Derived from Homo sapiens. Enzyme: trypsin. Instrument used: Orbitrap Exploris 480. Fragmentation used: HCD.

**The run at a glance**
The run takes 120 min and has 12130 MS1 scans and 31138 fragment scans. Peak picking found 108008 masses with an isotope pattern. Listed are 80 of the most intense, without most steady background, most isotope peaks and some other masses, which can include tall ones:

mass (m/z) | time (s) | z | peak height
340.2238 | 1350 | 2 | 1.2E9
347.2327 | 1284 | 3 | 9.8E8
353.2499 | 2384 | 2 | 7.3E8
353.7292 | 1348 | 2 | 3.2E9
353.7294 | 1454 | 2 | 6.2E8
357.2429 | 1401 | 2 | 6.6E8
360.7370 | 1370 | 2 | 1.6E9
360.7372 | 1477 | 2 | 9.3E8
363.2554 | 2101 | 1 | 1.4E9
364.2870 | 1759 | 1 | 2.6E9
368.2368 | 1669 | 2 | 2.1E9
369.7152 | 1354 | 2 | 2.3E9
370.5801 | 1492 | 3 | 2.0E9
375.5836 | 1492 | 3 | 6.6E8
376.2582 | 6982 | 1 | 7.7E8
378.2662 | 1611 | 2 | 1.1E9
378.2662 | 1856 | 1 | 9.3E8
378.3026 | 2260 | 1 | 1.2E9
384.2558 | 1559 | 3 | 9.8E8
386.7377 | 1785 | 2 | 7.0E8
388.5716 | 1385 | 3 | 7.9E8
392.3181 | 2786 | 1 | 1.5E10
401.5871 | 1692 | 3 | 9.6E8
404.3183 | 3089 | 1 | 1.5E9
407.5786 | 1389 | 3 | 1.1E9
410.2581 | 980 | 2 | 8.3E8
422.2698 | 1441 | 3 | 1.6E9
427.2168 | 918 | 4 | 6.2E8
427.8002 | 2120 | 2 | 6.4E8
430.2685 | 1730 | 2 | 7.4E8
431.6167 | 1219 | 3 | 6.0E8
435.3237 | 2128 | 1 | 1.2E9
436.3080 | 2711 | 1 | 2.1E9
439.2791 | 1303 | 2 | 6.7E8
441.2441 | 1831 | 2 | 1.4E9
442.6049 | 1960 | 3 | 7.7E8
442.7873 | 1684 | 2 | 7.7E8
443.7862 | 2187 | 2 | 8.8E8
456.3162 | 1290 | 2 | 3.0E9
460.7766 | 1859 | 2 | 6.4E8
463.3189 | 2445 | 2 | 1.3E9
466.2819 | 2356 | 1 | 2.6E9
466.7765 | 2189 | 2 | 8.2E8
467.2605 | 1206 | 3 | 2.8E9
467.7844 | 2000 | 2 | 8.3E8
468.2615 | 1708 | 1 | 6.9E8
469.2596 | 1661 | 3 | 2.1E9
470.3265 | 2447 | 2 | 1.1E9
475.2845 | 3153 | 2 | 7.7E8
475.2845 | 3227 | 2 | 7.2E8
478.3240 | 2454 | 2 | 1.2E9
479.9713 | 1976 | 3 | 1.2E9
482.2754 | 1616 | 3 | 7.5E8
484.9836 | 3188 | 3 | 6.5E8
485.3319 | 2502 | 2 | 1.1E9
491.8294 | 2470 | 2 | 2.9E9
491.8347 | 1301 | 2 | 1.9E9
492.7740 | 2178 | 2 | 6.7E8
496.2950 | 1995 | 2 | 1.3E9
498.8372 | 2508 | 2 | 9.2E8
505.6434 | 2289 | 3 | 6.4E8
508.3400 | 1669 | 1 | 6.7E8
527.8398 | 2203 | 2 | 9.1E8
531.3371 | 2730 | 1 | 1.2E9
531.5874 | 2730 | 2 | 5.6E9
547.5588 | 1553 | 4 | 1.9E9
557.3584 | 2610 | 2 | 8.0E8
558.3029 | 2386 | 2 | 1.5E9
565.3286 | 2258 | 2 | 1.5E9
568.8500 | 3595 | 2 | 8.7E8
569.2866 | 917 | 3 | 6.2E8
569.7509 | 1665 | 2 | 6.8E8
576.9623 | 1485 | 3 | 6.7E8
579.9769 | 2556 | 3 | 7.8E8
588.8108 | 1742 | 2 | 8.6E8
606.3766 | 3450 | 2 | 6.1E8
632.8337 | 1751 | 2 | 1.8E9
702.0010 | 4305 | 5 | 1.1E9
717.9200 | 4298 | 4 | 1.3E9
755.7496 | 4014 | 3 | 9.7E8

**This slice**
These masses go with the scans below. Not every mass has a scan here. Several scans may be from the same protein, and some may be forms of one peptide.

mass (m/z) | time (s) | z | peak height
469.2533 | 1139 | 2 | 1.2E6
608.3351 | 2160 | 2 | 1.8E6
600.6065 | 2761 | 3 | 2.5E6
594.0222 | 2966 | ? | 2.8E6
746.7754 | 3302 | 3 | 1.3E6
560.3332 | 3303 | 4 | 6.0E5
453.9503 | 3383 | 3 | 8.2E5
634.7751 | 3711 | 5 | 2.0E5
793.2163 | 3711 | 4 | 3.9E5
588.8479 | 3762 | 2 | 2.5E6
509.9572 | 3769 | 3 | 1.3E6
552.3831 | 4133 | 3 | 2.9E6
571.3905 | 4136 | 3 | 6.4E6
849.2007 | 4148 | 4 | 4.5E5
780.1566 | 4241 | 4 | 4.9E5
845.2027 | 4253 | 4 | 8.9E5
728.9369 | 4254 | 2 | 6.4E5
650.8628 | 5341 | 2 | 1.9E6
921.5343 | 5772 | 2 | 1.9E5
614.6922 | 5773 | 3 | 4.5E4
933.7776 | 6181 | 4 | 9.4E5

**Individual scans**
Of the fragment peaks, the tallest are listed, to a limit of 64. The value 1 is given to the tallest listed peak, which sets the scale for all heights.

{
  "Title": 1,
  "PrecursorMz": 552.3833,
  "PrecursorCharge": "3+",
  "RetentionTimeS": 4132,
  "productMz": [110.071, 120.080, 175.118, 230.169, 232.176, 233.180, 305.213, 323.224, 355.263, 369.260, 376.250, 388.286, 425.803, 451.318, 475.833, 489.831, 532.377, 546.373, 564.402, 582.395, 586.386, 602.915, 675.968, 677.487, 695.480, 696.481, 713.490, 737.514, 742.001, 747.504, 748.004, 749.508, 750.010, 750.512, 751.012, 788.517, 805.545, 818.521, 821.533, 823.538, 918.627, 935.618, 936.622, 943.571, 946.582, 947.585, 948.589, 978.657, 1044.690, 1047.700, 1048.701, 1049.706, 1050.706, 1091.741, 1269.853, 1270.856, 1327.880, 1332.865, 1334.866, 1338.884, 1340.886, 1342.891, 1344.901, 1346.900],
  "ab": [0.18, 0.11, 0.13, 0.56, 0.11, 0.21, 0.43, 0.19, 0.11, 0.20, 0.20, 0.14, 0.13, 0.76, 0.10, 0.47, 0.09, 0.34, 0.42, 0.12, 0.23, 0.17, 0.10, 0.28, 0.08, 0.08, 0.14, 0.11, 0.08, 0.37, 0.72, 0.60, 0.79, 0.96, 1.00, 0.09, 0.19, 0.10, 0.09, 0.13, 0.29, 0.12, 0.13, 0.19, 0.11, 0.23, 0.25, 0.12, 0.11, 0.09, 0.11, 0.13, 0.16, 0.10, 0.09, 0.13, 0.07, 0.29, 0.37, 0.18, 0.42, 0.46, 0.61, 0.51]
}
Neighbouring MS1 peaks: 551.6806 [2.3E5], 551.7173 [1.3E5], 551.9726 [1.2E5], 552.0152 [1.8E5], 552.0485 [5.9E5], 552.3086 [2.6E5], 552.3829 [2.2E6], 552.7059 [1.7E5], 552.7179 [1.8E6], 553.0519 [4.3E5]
Peak annotations: y1 +K(+304.21) (451.318); y2 +I (564.402); y5 +AVA (805.545); y6 +L (918.627); b1 +(+304.21)-K(+304.21) (737.514); b1 2+ (369.260); b2 2+ +L (425.803); b5 +AVA (1091.741); b5 2+ (546.373); b6 2+ +I (602.915); y5-NH3 (788.517); intact tag (305.213)
Sequence: (+304.21)-K(+304.21)LAVAIK(+304.21) (0.25)

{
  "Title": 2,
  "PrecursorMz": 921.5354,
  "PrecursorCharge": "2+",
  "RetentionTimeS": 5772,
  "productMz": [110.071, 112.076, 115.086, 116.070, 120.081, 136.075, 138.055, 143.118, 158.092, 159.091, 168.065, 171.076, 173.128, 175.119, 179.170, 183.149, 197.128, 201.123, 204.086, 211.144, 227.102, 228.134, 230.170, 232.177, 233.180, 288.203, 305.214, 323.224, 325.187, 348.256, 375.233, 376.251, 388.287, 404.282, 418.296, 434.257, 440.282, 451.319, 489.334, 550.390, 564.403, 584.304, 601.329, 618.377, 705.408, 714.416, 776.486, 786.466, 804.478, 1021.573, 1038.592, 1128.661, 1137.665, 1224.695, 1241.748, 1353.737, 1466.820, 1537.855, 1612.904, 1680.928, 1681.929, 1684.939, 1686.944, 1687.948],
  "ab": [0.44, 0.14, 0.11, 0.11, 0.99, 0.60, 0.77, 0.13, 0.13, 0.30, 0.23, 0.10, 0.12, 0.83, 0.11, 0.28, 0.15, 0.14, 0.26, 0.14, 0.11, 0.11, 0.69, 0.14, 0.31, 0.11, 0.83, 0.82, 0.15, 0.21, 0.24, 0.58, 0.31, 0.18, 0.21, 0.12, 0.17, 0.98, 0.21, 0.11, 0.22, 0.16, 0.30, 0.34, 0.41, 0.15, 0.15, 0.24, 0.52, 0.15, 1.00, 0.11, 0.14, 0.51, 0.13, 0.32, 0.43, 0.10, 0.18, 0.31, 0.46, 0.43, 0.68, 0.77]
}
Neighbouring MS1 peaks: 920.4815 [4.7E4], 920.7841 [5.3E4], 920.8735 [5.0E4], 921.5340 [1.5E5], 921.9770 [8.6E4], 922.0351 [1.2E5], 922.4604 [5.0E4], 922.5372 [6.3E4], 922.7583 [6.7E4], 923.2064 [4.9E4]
Peak annotations: y1 +R (175.119); y2 +L (288.203); y3 +S (375.233); y5 +PE (601.329); y6 +L (714.416); y9 +PLN (1038.592); y10 +V (1137.665); y11 +S (1224.695); y12 +E (1353.737); y13 +L (1466.820); b1 +(+304.21)-A (376.251); b2 +L (489.334); b3 +E (618.377); b4 +S (705.408); b5 +V (804.478); b8 +PLN (1128.661); b9 +L (1241.748); y1-NH3 (158.092); y5-NH3 (584.304); y9-NH3 (1021.573); b5-H2O (786.466); b12-NH3 (1537.855); a1 (348.256); a5 (776.486); PLN internal (325.187); intact tag (305.214)
Sequence: (+304.21)-ALESVPLNLPESLR (0.99)

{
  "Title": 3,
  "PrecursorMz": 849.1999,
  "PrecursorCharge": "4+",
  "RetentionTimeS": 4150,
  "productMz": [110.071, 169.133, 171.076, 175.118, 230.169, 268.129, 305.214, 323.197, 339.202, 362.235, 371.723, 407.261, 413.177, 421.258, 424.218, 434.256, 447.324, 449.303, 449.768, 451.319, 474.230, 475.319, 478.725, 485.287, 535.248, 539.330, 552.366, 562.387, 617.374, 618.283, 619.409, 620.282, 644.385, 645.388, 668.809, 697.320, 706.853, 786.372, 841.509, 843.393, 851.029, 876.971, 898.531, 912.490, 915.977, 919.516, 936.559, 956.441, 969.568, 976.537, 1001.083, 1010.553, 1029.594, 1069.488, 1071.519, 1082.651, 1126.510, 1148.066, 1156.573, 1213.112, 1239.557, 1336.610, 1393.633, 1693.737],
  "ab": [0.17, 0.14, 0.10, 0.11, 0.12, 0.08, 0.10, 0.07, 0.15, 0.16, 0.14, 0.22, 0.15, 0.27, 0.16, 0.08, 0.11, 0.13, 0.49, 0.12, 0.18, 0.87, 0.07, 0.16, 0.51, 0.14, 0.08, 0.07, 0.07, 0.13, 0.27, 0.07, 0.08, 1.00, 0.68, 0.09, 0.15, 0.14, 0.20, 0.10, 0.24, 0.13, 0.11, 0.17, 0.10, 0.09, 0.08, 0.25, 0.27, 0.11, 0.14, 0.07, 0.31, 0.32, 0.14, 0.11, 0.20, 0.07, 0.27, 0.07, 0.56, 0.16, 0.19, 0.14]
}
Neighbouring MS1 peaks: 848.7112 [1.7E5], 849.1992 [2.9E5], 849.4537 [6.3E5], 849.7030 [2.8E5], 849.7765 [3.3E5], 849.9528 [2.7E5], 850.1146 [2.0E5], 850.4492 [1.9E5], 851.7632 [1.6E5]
Peak annotations: y1 +R (175.118); y4 +P(+15.99)GE (474.230); y6 +GS (618.283); y8 +PA (786.372); y9 +G (843.393); y10 +P(+15.99) (956.441); y10 2+ (478.725); y11 +P(+15.99) (1069.488); y11 2+ (535.248); y12 +G (1126.510); y13 +P(+15.99) (1239.557); y13 2+ (620.282); y19 2+ (1071.519); y21 2+ +GL (1156.573); y22 2+ +L (1213.112); b1 +(+304.21)-G (362.235); b2 +L (475.319); b4 +P(+15.99)G (645.388); b6 +PV (841.509); b7 +G (898.531); b8 +A (969.568); b9 +L (1082.651); y21-NH3 2+ (1148.066); a2 (447.324); P(+15.99)G internal (171.076); P(+15.99)GP internal (268.129); P(+15.99)GPVG internal (424.218); intact tag (305.214)
Sequence: (+304.21)-GLP(+15.99)GPVGALGLK(+304.21)GNEGP(+15.99)P(+15.99)GP(+15.99)P(+15.99)GPAGSP(+15.99)GER (0.75)

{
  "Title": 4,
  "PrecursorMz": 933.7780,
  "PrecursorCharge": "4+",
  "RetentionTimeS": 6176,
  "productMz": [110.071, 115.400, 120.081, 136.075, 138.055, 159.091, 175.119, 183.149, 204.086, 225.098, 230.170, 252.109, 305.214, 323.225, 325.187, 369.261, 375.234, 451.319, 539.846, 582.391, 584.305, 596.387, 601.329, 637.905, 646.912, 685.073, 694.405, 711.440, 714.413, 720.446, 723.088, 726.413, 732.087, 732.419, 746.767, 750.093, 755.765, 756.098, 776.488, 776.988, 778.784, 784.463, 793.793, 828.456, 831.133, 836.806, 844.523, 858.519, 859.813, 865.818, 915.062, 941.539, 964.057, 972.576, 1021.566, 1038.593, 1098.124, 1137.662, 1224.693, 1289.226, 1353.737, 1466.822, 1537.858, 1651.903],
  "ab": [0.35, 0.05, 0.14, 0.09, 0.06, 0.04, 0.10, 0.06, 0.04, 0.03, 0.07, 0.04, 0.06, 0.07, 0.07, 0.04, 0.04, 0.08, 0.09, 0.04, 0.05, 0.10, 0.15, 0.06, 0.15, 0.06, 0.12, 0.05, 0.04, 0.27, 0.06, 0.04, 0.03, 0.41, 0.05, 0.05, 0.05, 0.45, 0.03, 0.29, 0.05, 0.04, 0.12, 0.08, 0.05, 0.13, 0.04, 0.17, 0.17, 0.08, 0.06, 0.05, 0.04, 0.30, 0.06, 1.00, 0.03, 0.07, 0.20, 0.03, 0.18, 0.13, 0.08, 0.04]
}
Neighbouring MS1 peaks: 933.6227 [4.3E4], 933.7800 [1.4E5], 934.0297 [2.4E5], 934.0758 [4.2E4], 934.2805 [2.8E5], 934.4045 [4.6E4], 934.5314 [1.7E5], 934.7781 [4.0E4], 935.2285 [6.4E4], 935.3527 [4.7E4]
Relative to scan 2, the neutral mass is about 1890.03 Da heavier. Recurring here: that scan's y3, y5, y6, y9, y10, y11, y12 and y13.
Peak annotations: y1 +R (175.119); y3 +SL (375.234); y5 +PE (601.329); y6 +L (714.413); y7 +N (828.456); y8 +L (941.539); y9 +P (1038.593); y10 +V (1137.662); y11 +S (1224.693); y12 +E (1353.737); y13 +L (1466.822); y14 +A (1537.858); y15 +N (1651.903); b1 2+ +(+304.21)-K(+304.21) (369.261); b4 2+ +LNN (539.846); b5 2+ +L (596.387); b6 2+ +T (646.912); b7 2+ +F (720.446); b8 2+ +L (776.988); b9 2+ +Y (858.519); b10 2+ +L (915.062); b11 2+ +D (972.576); b12 3+ +H (694.405); b13 2+ +N (1098.124); b13 3+ (732.419); b14 3+ +A (756.098); b15 3+ +L (793.793); b16 3+ +E (836.806); b17 3+ +S (865.818); y5-NH3 (584.305); y9-NH3 (1021.566); b6-H2O 2+ (637.905); b7-H2O 2+ (711.440); b11-NH3 2+ (964.057); b17-H2O 2+ (1289.226); HN internal (252.109); PLN internal (325.187); imm H (110.071); imm F (120.081); imm Y (136.075); intact tag (305.214)
Sequence: (+304.21)-K(+304.21)LNNLTFLYLDHNALESVPLNLPESLR (0.99)

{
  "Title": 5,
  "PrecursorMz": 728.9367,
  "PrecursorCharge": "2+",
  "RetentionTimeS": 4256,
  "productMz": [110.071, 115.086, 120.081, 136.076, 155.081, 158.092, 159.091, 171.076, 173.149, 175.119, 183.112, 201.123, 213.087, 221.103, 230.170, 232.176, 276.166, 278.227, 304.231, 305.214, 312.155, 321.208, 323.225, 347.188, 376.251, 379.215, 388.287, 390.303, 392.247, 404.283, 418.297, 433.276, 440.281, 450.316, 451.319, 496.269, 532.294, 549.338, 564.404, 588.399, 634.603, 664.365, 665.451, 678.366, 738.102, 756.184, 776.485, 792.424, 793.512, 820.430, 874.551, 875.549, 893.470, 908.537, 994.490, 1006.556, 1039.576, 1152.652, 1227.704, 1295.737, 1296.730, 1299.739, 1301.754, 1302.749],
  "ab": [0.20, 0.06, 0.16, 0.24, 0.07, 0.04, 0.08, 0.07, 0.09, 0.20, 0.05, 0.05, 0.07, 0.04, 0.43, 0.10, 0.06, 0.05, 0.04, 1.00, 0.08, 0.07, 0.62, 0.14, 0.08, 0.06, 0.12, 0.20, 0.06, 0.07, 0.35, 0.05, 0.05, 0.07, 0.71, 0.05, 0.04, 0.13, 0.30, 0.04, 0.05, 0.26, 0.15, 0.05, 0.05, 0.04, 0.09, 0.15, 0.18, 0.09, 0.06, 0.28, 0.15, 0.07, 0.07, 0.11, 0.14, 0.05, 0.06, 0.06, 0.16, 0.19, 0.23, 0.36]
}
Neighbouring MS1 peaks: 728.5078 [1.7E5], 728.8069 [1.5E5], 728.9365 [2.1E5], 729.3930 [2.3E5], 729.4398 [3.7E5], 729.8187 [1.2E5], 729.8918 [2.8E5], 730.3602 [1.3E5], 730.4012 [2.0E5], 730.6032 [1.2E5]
Peak annotations: y1 +K(+304.21) (451.319); y2 +L (564.404); y3 +T (665.451); y4 +Q (793.512); y5 +D (908.537); y6 +M (1039.576); b1 +(+304.21)-I (418.297); b2 +M (549.338); b3 +D (664.365); b4 +Q (792.424); b5 +T (893.470); b6 +L (1006.556); y4-NH3 (776.485); a1 (390.303); intact tag (305.214)
Sequence: (+304.21)-IMDQTLK(+304.21) (0.99)

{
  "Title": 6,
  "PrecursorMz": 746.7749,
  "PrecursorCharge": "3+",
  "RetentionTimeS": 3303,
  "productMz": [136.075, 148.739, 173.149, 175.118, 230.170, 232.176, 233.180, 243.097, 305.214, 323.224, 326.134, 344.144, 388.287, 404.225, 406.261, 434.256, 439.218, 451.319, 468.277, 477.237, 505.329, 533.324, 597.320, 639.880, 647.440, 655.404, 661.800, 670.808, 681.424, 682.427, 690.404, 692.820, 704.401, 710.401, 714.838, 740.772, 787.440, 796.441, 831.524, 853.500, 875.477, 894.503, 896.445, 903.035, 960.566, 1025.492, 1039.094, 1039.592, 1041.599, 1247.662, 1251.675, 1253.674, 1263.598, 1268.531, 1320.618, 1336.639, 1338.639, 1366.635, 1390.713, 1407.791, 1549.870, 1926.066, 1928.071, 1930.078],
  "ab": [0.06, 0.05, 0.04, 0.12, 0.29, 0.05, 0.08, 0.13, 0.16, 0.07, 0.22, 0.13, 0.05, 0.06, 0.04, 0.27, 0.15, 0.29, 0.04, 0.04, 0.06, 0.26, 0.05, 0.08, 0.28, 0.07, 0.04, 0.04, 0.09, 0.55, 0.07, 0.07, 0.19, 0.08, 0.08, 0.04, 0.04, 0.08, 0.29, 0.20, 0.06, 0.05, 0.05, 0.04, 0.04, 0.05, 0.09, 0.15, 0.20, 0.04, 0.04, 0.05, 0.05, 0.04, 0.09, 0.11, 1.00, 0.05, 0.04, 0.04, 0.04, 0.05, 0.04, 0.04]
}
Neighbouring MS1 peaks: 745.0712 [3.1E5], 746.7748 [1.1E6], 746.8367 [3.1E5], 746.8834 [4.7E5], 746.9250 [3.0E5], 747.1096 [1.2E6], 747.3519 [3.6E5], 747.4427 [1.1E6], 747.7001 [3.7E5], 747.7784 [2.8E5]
Peak annotations: y1 +K(+304.21) (451.319); y3 +PV (647.440); y5 +PS (831.524); y6 +E (960.566); y10 2+ (853.500); y11 2+ +V (903.035); b1 +(+304.21)-E (434.256); b2 +V (533.324); b6 2+ (639.880); b7 +E (1407.791); b7 2+ (704.401); b9 2+ +PS (796.441); b11 2+ +PV (894.503); b9-H2O 2+ (787.440); a1 (406.261); a2 (505.329); prec-H2O 3+ (740.772); PSK(+304.21)EE internal (875.477); intact tag (305.214)
Sequence: (+304.21)-EVPSK(+304.21)EEPSPVK(+304.21) (0.99)

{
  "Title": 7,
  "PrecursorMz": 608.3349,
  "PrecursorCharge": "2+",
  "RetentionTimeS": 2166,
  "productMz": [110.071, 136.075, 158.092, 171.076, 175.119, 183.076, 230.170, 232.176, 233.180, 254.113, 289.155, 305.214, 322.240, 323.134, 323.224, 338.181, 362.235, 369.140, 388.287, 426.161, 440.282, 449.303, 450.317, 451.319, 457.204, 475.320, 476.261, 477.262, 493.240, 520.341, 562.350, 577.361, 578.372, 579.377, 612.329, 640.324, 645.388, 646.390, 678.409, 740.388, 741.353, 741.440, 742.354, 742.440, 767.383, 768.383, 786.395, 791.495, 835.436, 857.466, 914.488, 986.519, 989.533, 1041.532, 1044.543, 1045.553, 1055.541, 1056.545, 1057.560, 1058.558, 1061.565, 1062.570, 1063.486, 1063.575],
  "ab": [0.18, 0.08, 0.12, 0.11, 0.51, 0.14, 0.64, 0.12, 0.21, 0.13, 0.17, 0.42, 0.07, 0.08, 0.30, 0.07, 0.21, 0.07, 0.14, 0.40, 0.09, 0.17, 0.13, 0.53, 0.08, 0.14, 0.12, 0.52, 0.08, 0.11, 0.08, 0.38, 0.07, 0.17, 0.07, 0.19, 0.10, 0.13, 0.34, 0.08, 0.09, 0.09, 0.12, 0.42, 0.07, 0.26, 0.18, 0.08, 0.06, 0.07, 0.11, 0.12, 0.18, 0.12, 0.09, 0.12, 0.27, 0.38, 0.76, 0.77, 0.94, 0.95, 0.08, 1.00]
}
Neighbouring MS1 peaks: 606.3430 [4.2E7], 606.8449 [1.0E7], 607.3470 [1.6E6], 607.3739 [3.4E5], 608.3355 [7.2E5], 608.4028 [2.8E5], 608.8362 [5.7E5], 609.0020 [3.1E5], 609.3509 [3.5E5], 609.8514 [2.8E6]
Peak annotations: nothing assigned
Sequence: no peptide assigned

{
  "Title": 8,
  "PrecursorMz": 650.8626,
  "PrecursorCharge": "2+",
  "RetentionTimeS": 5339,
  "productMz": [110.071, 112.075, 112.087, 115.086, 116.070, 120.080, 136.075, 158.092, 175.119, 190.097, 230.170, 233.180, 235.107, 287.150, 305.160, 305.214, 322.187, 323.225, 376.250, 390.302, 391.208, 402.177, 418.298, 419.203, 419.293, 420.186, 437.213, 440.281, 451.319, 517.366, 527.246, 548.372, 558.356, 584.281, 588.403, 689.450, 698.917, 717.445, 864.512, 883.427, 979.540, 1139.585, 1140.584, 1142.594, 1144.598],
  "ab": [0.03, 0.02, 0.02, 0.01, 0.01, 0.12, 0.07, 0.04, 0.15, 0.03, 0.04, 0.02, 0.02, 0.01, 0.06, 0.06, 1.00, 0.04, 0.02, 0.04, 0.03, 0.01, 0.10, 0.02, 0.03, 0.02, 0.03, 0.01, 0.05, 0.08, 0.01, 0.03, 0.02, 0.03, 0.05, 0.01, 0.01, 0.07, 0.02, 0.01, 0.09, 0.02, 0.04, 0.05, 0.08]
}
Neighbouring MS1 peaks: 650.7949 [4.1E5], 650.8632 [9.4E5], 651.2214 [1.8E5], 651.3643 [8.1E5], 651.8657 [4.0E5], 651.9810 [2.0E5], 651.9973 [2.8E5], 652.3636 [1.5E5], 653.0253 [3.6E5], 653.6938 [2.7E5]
Peak annotations: y1 +R (175.119); y2 +F (322.187); y3 +D (437.213); y4 +F (584.281); y7 +VAE (883.427); b1 +(+304.21)-L (418.298); b2 +V (517.366); b3 +A (588.403); b4 +E (717.445); b5 +F (864.512); b6 +D (979.540); y1-NH3 (158.092); y2-NH3 (305.160); y3-H2O (419.203); y3-NH3 (420.186); a1 (390.302); a4 (689.450); imm R-NH3 (112.087); imm F (120.080); intact tag (305.214)
Sequence: (+304.21)-LVAEFDFR (0.99)

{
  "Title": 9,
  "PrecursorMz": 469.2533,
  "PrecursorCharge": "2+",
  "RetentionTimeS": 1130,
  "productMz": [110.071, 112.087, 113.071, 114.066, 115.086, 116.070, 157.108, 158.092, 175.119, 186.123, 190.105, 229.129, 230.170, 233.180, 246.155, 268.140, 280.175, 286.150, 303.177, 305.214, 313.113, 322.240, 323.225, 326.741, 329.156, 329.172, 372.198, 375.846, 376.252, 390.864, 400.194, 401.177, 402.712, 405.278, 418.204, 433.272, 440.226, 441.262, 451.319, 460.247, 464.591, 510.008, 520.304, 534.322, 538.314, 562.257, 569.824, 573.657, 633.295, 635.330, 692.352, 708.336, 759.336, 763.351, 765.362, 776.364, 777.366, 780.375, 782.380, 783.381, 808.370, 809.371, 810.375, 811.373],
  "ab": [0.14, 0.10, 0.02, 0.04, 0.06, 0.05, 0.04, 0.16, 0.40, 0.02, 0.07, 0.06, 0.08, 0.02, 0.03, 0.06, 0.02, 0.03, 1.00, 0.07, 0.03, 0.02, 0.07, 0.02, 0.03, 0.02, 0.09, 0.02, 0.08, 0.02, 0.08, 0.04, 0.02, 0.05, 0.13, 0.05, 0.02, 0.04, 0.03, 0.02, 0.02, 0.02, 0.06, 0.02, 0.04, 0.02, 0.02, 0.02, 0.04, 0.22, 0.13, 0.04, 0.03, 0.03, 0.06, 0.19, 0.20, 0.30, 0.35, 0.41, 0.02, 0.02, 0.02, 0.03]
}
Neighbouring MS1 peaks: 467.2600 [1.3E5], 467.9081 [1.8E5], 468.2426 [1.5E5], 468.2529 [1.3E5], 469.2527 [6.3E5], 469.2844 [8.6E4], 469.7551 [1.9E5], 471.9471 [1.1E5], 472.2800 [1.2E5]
Peak annotations: y1 +R (175.119); y2 +A (246.155); y3 +G (303.177); y4 +D (418.204); y6 +GS (562.257); b1 +(+304.21)-A (376.252); b2 +G (433.272); b3 +S (520.304); b4 +D (635.330); b5 +G (692.352); y1-H2O (157.108); y1-NH3 (158.092); y2-NH3 (229.129); y3-NH3 (286.150); y4-H2O (400.194); y4-NH3 (401.177); a2 (405.278); prec-H2O 2+ (460.247); imm R-NH3 (112.087); intact tag (305.214)
Sequence: (+304.21)-AGSDGAR (0.85)

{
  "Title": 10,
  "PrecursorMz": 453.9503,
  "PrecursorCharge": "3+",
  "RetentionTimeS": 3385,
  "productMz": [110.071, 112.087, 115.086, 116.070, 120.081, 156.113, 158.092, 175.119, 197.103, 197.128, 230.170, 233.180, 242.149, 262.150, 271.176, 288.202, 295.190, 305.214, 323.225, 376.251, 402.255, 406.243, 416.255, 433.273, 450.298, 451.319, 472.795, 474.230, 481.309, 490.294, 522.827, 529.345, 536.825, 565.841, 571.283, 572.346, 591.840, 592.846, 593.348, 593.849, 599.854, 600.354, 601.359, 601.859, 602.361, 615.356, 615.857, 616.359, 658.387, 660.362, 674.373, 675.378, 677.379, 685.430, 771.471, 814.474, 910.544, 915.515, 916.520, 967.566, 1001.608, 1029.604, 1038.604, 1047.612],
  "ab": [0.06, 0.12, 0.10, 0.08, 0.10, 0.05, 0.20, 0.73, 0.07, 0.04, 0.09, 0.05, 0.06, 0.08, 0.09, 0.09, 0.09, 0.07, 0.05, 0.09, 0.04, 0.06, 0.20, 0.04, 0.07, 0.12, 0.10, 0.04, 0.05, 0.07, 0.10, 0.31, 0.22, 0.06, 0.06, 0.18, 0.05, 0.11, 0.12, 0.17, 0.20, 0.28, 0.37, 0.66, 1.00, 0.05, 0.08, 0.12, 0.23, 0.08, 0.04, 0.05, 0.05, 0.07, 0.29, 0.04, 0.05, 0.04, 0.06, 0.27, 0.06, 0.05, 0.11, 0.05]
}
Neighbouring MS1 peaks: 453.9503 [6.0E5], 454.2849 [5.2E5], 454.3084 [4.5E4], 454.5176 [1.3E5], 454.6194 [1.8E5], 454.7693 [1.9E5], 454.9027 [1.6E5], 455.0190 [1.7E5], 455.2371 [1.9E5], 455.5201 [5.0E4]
Peak annotations: y1 +R (175.119); y2 +L (288.202); y4 +LQ (529.345); y5 +E (658.387); y6 +L (771.471); b1 +(+304.21)-A (376.251); b2 +G (433.273); b3 2+ +R (295.190); b6 2+ +LEL (472.795); b7 2+ +Q (536.825); y1-NH3 (158.092); y2-NH3 (271.176); y7-NH3 (910.544); y8-NH3 (967.566); b3-NH3 (572.346); b4-NH3 (685.430); b5-NH3 (814.474); imm R-NH3 (112.087); intact tag (305.214)
Sequence: (+304.21)-AGRLELQLR (0.99)

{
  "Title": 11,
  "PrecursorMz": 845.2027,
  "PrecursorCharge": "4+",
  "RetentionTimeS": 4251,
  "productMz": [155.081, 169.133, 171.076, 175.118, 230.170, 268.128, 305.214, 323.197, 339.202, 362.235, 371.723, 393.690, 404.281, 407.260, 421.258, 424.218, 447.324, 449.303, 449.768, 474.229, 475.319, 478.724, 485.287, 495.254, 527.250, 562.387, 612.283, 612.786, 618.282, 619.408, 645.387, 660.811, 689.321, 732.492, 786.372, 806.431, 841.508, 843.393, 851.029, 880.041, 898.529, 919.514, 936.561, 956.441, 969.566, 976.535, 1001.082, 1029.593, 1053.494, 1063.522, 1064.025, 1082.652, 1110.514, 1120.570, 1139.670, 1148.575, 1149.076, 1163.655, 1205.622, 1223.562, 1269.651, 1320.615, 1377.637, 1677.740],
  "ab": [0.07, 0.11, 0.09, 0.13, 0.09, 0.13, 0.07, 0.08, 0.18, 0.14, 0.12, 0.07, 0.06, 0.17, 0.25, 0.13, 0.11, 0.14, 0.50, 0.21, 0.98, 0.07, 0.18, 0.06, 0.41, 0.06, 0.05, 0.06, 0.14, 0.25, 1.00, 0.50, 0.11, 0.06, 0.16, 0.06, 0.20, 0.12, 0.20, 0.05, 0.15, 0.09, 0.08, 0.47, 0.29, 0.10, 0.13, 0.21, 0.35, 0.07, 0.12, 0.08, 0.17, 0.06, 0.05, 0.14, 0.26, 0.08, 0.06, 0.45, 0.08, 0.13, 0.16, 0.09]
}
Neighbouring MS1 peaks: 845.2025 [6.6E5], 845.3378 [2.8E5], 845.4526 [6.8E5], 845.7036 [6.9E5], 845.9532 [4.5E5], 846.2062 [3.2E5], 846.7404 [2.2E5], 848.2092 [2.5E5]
Peak annotations: y1 +R (175.118); y4 +P(+15.99)GE (474.229); y6 +GS (618.282); y7 +A (689.321); y8 +P (786.372); y8 2+ (393.690); y9 +G (843.393); y10 +P(+15.99) (956.441); y10 2+ (478.724); y11 +P (1053.494); y11 2+ (527.250); y12 +G (1110.514); y13 +P(+15.99) (1223.562); y13 2+ (612.283); y19 2+ (1063.522); y21 2+ +GL (1148.575); b1 +(+304.21)-G (362.235); b2 +L (475.319); b4 +P(+15.99)G (645.387); b6 +PV (841.508); b7 +G (898.529); b8 +A (969.566); b9 +L (1082.652); b10 +G (1139.670); a2 (447.324); GP internal (155.081); P(+15.99)G internal (171.076); P(+15.99)GP internal (268.128); P(+15.99)GPVG internal (424.218); P(+15.99)GPVGA internal (495.254); intact tag (305.214); y13 2+ isotope (612.786); y19 2+ isotope (1064.025); y21 2+ isotope (1149.076)
Sequence: (+304.21)-GLP(+15.99)GPVGALGLK(+304.21)GNEGP(+15.99)P(+15.99)GPP(+15.99)GPAGSP(+15.99)GER (0.75)

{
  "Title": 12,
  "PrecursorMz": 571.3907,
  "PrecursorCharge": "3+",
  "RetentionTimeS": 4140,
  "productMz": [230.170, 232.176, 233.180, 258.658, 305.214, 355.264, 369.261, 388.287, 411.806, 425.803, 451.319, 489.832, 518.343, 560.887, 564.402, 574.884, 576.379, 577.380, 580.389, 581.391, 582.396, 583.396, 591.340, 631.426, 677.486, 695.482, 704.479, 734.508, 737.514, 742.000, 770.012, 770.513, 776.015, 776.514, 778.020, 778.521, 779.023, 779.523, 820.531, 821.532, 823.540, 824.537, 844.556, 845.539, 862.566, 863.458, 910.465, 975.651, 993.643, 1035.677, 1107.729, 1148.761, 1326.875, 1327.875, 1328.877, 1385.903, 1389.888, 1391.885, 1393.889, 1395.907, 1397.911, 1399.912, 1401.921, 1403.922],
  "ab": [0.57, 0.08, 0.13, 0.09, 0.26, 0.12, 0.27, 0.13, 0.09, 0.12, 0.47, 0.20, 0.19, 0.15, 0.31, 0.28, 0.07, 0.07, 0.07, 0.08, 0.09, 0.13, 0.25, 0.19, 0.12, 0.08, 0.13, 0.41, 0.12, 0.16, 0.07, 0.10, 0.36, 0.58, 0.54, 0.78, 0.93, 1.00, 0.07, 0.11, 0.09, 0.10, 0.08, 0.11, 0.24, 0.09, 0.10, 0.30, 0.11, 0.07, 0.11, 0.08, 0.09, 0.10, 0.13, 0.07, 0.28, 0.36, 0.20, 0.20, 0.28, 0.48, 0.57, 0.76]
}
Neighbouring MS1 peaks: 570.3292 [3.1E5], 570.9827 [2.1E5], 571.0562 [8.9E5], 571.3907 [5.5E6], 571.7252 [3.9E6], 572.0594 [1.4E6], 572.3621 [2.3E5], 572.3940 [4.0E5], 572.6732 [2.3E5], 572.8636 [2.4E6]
Peak annotations: y1 +K(+304.21) (451.319); y2 +L (564.402); y3 +L (677.486); y4 +G (734.508); y5 +Q (862.566); y6 +I (975.651); b1 +(+304.21)-K(+304.21) (737.514); b1 2+ (369.261); b2 2+ +I (425.803); b3 2+ +Q (489.832); b4 +G (1035.677); b4 2+ (518.343); b5 +L (1148.761); b5 2+ (574.884); b6 2+ +L (631.426); y5-NH3 (845.539); intact tag (305.214)
Sequence: (+304.21)-K(+304.21)IQGLLK(+304.21) (0.50); else (+304.21)-K(+304.21)LQGLLK(+304.21) (0.50)
Mass alone cannot separate the I and L versions.

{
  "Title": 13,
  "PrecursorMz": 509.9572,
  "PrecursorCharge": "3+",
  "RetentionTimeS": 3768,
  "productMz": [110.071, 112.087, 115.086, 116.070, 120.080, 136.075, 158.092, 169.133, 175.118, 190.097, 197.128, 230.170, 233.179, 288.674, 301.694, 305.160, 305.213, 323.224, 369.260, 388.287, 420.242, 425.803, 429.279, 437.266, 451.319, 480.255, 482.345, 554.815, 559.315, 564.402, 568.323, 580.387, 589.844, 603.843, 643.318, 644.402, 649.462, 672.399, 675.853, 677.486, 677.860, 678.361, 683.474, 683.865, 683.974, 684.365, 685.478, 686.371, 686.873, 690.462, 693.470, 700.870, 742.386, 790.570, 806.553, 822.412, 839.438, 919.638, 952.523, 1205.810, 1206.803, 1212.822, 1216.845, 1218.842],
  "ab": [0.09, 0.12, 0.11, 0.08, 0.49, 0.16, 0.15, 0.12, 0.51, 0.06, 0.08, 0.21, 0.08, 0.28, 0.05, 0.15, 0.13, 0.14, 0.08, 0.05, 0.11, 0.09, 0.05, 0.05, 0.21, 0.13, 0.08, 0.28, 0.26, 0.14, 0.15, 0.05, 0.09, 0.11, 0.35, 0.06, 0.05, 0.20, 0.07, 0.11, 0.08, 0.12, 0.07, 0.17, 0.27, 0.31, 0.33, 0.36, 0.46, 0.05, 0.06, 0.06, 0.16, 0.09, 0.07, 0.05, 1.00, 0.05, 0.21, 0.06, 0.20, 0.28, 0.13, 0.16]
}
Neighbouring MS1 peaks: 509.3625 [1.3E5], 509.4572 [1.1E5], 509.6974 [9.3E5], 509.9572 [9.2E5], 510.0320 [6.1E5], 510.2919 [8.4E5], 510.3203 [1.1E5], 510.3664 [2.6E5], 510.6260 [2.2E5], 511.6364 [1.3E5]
Peak annotations: y1 +R (175.118); y4 +SAF (480.255); y5 +Y (643.318); y6 +V (742.386); y7 +P (839.438); y8 +I (952.523); y9 2+ +R (554.815); b1 +(+304.21)-D (420.242); b2 2+ +R (288.674); b7 2+ (568.323); b8 2+ +A (603.843); y1-NH3 (158.092); y2-NH3 (305.160); y7-NH3 (822.412); b2-NH3 (559.315); b3-NH3 (672.399); PV-CO internal (169.133); PV internal (197.128); imm R-NH3 (112.087); imm F (120.080); imm Y (136.075); intact tag (305.213)
Sequence: (+304.21)-DRIPVYSAFR (0.99)

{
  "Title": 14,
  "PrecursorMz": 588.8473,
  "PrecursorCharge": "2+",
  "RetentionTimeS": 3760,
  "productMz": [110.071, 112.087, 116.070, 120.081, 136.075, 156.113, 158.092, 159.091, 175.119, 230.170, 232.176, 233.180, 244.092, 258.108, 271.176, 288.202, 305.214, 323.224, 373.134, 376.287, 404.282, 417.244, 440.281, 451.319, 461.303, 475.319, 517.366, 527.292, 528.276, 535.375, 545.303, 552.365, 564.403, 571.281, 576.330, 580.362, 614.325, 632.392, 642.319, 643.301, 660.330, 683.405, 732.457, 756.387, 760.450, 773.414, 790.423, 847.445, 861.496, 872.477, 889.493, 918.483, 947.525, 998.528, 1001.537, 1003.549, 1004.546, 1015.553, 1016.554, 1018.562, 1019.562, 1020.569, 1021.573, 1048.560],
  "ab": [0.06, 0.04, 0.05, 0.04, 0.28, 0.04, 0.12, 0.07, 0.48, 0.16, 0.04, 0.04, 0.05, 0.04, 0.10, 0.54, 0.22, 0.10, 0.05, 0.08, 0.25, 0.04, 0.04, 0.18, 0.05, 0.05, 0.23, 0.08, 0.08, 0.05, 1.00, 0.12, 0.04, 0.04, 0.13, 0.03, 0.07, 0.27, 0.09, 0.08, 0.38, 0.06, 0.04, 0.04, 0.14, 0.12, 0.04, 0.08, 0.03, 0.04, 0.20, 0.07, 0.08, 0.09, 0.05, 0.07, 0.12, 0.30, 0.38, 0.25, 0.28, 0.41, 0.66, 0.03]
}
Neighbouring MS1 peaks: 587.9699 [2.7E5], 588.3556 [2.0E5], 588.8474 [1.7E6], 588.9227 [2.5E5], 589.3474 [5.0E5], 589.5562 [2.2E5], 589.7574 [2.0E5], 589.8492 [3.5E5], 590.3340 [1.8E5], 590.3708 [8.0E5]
Peak annotations: y1 +R (175.119); y2 +L (288.202); y3 +E (417.244); y4 +Q (545.303); y5 +N(+0.98) (660.330); y6 +L (773.414); b1 +(+304.21)-V (404.282); b2 +L (517.366); b3 +N(+0.98) (632.392); b4 +Q (760.450); b5 +E (889.493); y1-NH3 (158.092); y2-NH3 (271.176); y4-H2O (527.292); y4-NH3 (528.276); y5-H2O (642.319); y5-NH3 (643.301); y6-NH3 (756.387); a1 (376.287); a4 (732.457); a5 (861.496); N(+0.98)Q internal (244.092); QE internal (258.108); N(+0.98)QE internal (373.134); imm R-NH3 (112.087); intact tag (305.214)
Sequence: (+304.21)-VLN(+0.98)QELR (0.99)

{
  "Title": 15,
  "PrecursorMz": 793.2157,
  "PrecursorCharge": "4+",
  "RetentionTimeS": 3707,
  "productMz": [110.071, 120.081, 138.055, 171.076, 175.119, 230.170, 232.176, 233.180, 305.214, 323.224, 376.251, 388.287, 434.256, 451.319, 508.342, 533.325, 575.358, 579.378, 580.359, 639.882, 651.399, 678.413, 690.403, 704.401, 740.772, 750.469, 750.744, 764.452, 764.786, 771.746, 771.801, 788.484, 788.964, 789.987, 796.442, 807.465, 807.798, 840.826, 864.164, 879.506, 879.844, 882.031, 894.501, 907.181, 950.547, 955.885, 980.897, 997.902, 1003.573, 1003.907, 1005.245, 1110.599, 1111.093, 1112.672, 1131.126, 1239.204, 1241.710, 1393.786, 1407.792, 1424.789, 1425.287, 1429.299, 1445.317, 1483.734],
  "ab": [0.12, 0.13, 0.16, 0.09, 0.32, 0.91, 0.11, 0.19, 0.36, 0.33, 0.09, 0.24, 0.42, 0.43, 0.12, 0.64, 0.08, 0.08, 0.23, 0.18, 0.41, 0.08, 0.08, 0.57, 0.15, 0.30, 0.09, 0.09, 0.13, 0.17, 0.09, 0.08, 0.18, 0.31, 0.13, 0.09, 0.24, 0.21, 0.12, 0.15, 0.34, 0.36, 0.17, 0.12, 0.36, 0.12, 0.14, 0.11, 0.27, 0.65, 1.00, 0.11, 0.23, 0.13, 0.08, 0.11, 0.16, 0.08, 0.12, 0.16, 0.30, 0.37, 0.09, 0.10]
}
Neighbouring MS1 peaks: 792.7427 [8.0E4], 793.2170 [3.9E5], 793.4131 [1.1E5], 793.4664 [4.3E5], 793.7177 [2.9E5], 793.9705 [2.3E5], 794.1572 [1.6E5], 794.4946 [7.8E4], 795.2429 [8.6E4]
Compared with scan 6, the neutral mass is about 931.53 Da heavier. The peaks in common include that scan's b1, b2, b6 2+, b7, b7 2+, b9 2+, b11 2+ and y1.
Peak annotations: y1 +K(+304.21) (451.319); y2 +E (580.359); y3 +A (651.399); y4 +V (750.469); y5 +E (879.506); y6 +A (950.547); y9 2+ +PVK(+304.21) (789.987); y11 2+ +PS (882.031); y16 3+ (879.844); b1 +(+304.21)-E (434.256); b2 +V (533.325); b5 2+ +PSK(+304.21) (575.358); b6 2+ +E (639.882); b7 +E (1407.792); b7 2+ (704.401); b9 2+ +PS (796.442); b11 2+ +PV (894.501); b12 3+ +K(+304.21) (740.772); b13 3+ +A (764.452); b14 3+ +E (807.465); b16 3+ +VA (864.164); b17 3+ +E (907.181); prec-NH3 4+ (788.964); intact tag (305.214); b13 3+ isotope (764.786); b14 3+ isotope (807.798)
Sequence: (+304.21)-EVPSK(+304.21)EEPSPVK(+304.21)AEVAEK(+304.21) (0.99)

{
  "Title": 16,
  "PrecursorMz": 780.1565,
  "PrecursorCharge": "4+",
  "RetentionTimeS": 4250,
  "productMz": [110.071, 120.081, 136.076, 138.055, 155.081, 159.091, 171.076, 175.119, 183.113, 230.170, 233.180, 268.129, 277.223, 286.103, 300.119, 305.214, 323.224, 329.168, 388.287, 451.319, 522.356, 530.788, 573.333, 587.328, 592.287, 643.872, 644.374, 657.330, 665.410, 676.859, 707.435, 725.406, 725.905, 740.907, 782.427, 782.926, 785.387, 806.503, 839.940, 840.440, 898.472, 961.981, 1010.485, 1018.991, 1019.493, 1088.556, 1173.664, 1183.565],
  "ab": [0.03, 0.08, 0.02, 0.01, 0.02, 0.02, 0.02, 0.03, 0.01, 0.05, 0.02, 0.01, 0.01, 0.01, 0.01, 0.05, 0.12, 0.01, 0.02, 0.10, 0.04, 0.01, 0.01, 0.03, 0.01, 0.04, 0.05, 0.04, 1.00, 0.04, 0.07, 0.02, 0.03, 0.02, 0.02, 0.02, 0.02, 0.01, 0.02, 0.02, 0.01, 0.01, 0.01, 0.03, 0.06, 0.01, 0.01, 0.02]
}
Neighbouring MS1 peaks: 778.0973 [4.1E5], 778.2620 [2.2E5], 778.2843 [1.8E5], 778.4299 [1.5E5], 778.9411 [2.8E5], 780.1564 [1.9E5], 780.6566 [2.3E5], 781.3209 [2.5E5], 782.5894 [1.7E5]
Peak annotations: y1 +K(+304.21) (451.319); y2 +A (522.356); y4 +GQ (707.435); y5 +V (806.503); b7 2+ (530.788); b8 +I (1173.664); b8 2+ (587.328); b9 2+ +I (643.872); b10 2+ +Y (725.406); b11 2+ +N (782.427); b12 2+ +N(+0.98) (839.940); b15 2+ +NED (1018.991); b15-NH3 2+ (1010.485); imm F (120.081); imm Y (136.076); intact tag (305.214); b9 2+ isotope (644.374); b10 2+ isotope (725.905); b11 2+ isotope (782.926); b12 2+ isotope (840.440); b15 2+ isotope (1019.493)
Sequence: (+304.21)-TSRPENAIIYNN(+0.98)NEDFQVGQAK(+304.21) (0.65); else (+304.21)-TSRPENAIIYN(+0.98)NNEDFQVGQAK(+304.21) (0.20); else (+304.21)-TSRPENAIIYNNN(+0.98)EDFQVGQAK(+304.21) (0.10)
The fragments leave the site open.

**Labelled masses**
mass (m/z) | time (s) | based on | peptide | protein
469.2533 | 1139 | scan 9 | (+304.21)-AGSDGAR | COL5A1
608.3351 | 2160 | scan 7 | unknown | -
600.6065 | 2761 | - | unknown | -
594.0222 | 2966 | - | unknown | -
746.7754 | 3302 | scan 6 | (+304.21)-EVPSK(+304.21)EEPSPVK(+304.21) | MAP1B
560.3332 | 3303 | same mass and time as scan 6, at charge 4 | (+304.21)-EVPSK(+304.21)EEPSPVK(+304.21) | MAP1B
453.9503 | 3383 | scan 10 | (+304.21)-AGRLELQLR | GAS6
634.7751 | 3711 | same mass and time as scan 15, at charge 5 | (+304.21)-EVPSK(+304.21)EEPSPVK(+304.21)AEVAEK(+304.21) | MAP1B
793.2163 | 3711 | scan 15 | (+304.21)-EVPSK(+304.21)EEPSPVK(+304.21)AEVAEK(+304.21) | MAP1B
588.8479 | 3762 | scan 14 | (+304.21)-VLN(+0.98)QELR | APOD
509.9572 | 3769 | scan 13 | (+304.21)-DRIPVYSAFR | ENDOD1
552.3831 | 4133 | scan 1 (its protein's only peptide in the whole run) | (+304.21)-K(+304.21)LAVAIK(+304.21) (only a guess) | IRAK4, if the peptide is right (rests on one peptide)
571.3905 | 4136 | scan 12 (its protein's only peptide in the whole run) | (+304.21)-K(+304.21)IQGLLK(+304.21) (I or L uncertain) | PPP1R14A (or a close relative) (rests on one peptide)
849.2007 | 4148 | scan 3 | (+304.21)-GLP(+15.99)GPVGALGLK(+304.21)GNEGP(+15.99)P(+15.99)GP(+15.99)P(+15.99)GPAGSP(+15.99)GER (uncertain) | COL5A1, if the peptide is right
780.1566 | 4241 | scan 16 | (+304.21)-TSRPENAIIYNN(+0.98)NEDFQVGQAK(+304.21) (site uncertain) | TKT
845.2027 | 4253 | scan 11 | (+304.21)-GLP(+15.99)GPVGALGLK(+304.21)GNEGP(+15.99)P(+15.99)GPP(+15.99)GPAGSP(+15.99)GER (uncertain) | COL5A1, if the peptide is right
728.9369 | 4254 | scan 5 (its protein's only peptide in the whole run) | (+304.21)-IMDQTLK(+304.21) | TPM1 (or a close relative) (rests on one peptide)
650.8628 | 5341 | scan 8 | (+304.21)-LVAEFDFR | GAS6
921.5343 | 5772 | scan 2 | (+304.21)-ALESVPLNLPESLR | OGN
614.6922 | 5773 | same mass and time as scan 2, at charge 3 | (+304.21)-ALESVPLNLPESLR | OGN
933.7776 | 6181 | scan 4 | (+304.21)-K(+304.21)LNNLTFLYLDHNALESVPLNLPESLR | OGN

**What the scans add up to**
- Scans 2 and 4: 2 peptides of Mimecan (OGN, P20774). These scans cover residues 211-237 of its 298 residues.
- Scans 6 and 15: 2 peptides of Microtubule-associated protein 1B (MAP1B, P46821). These scans cover residues 606-623 of its 2468 residues.
- Scans 8 and 10: 2 peptides of Growth arrest-specific protein 6 (GAS6, Q14393). These scans cover residues 319-326 and 352-360 of its 678 residues.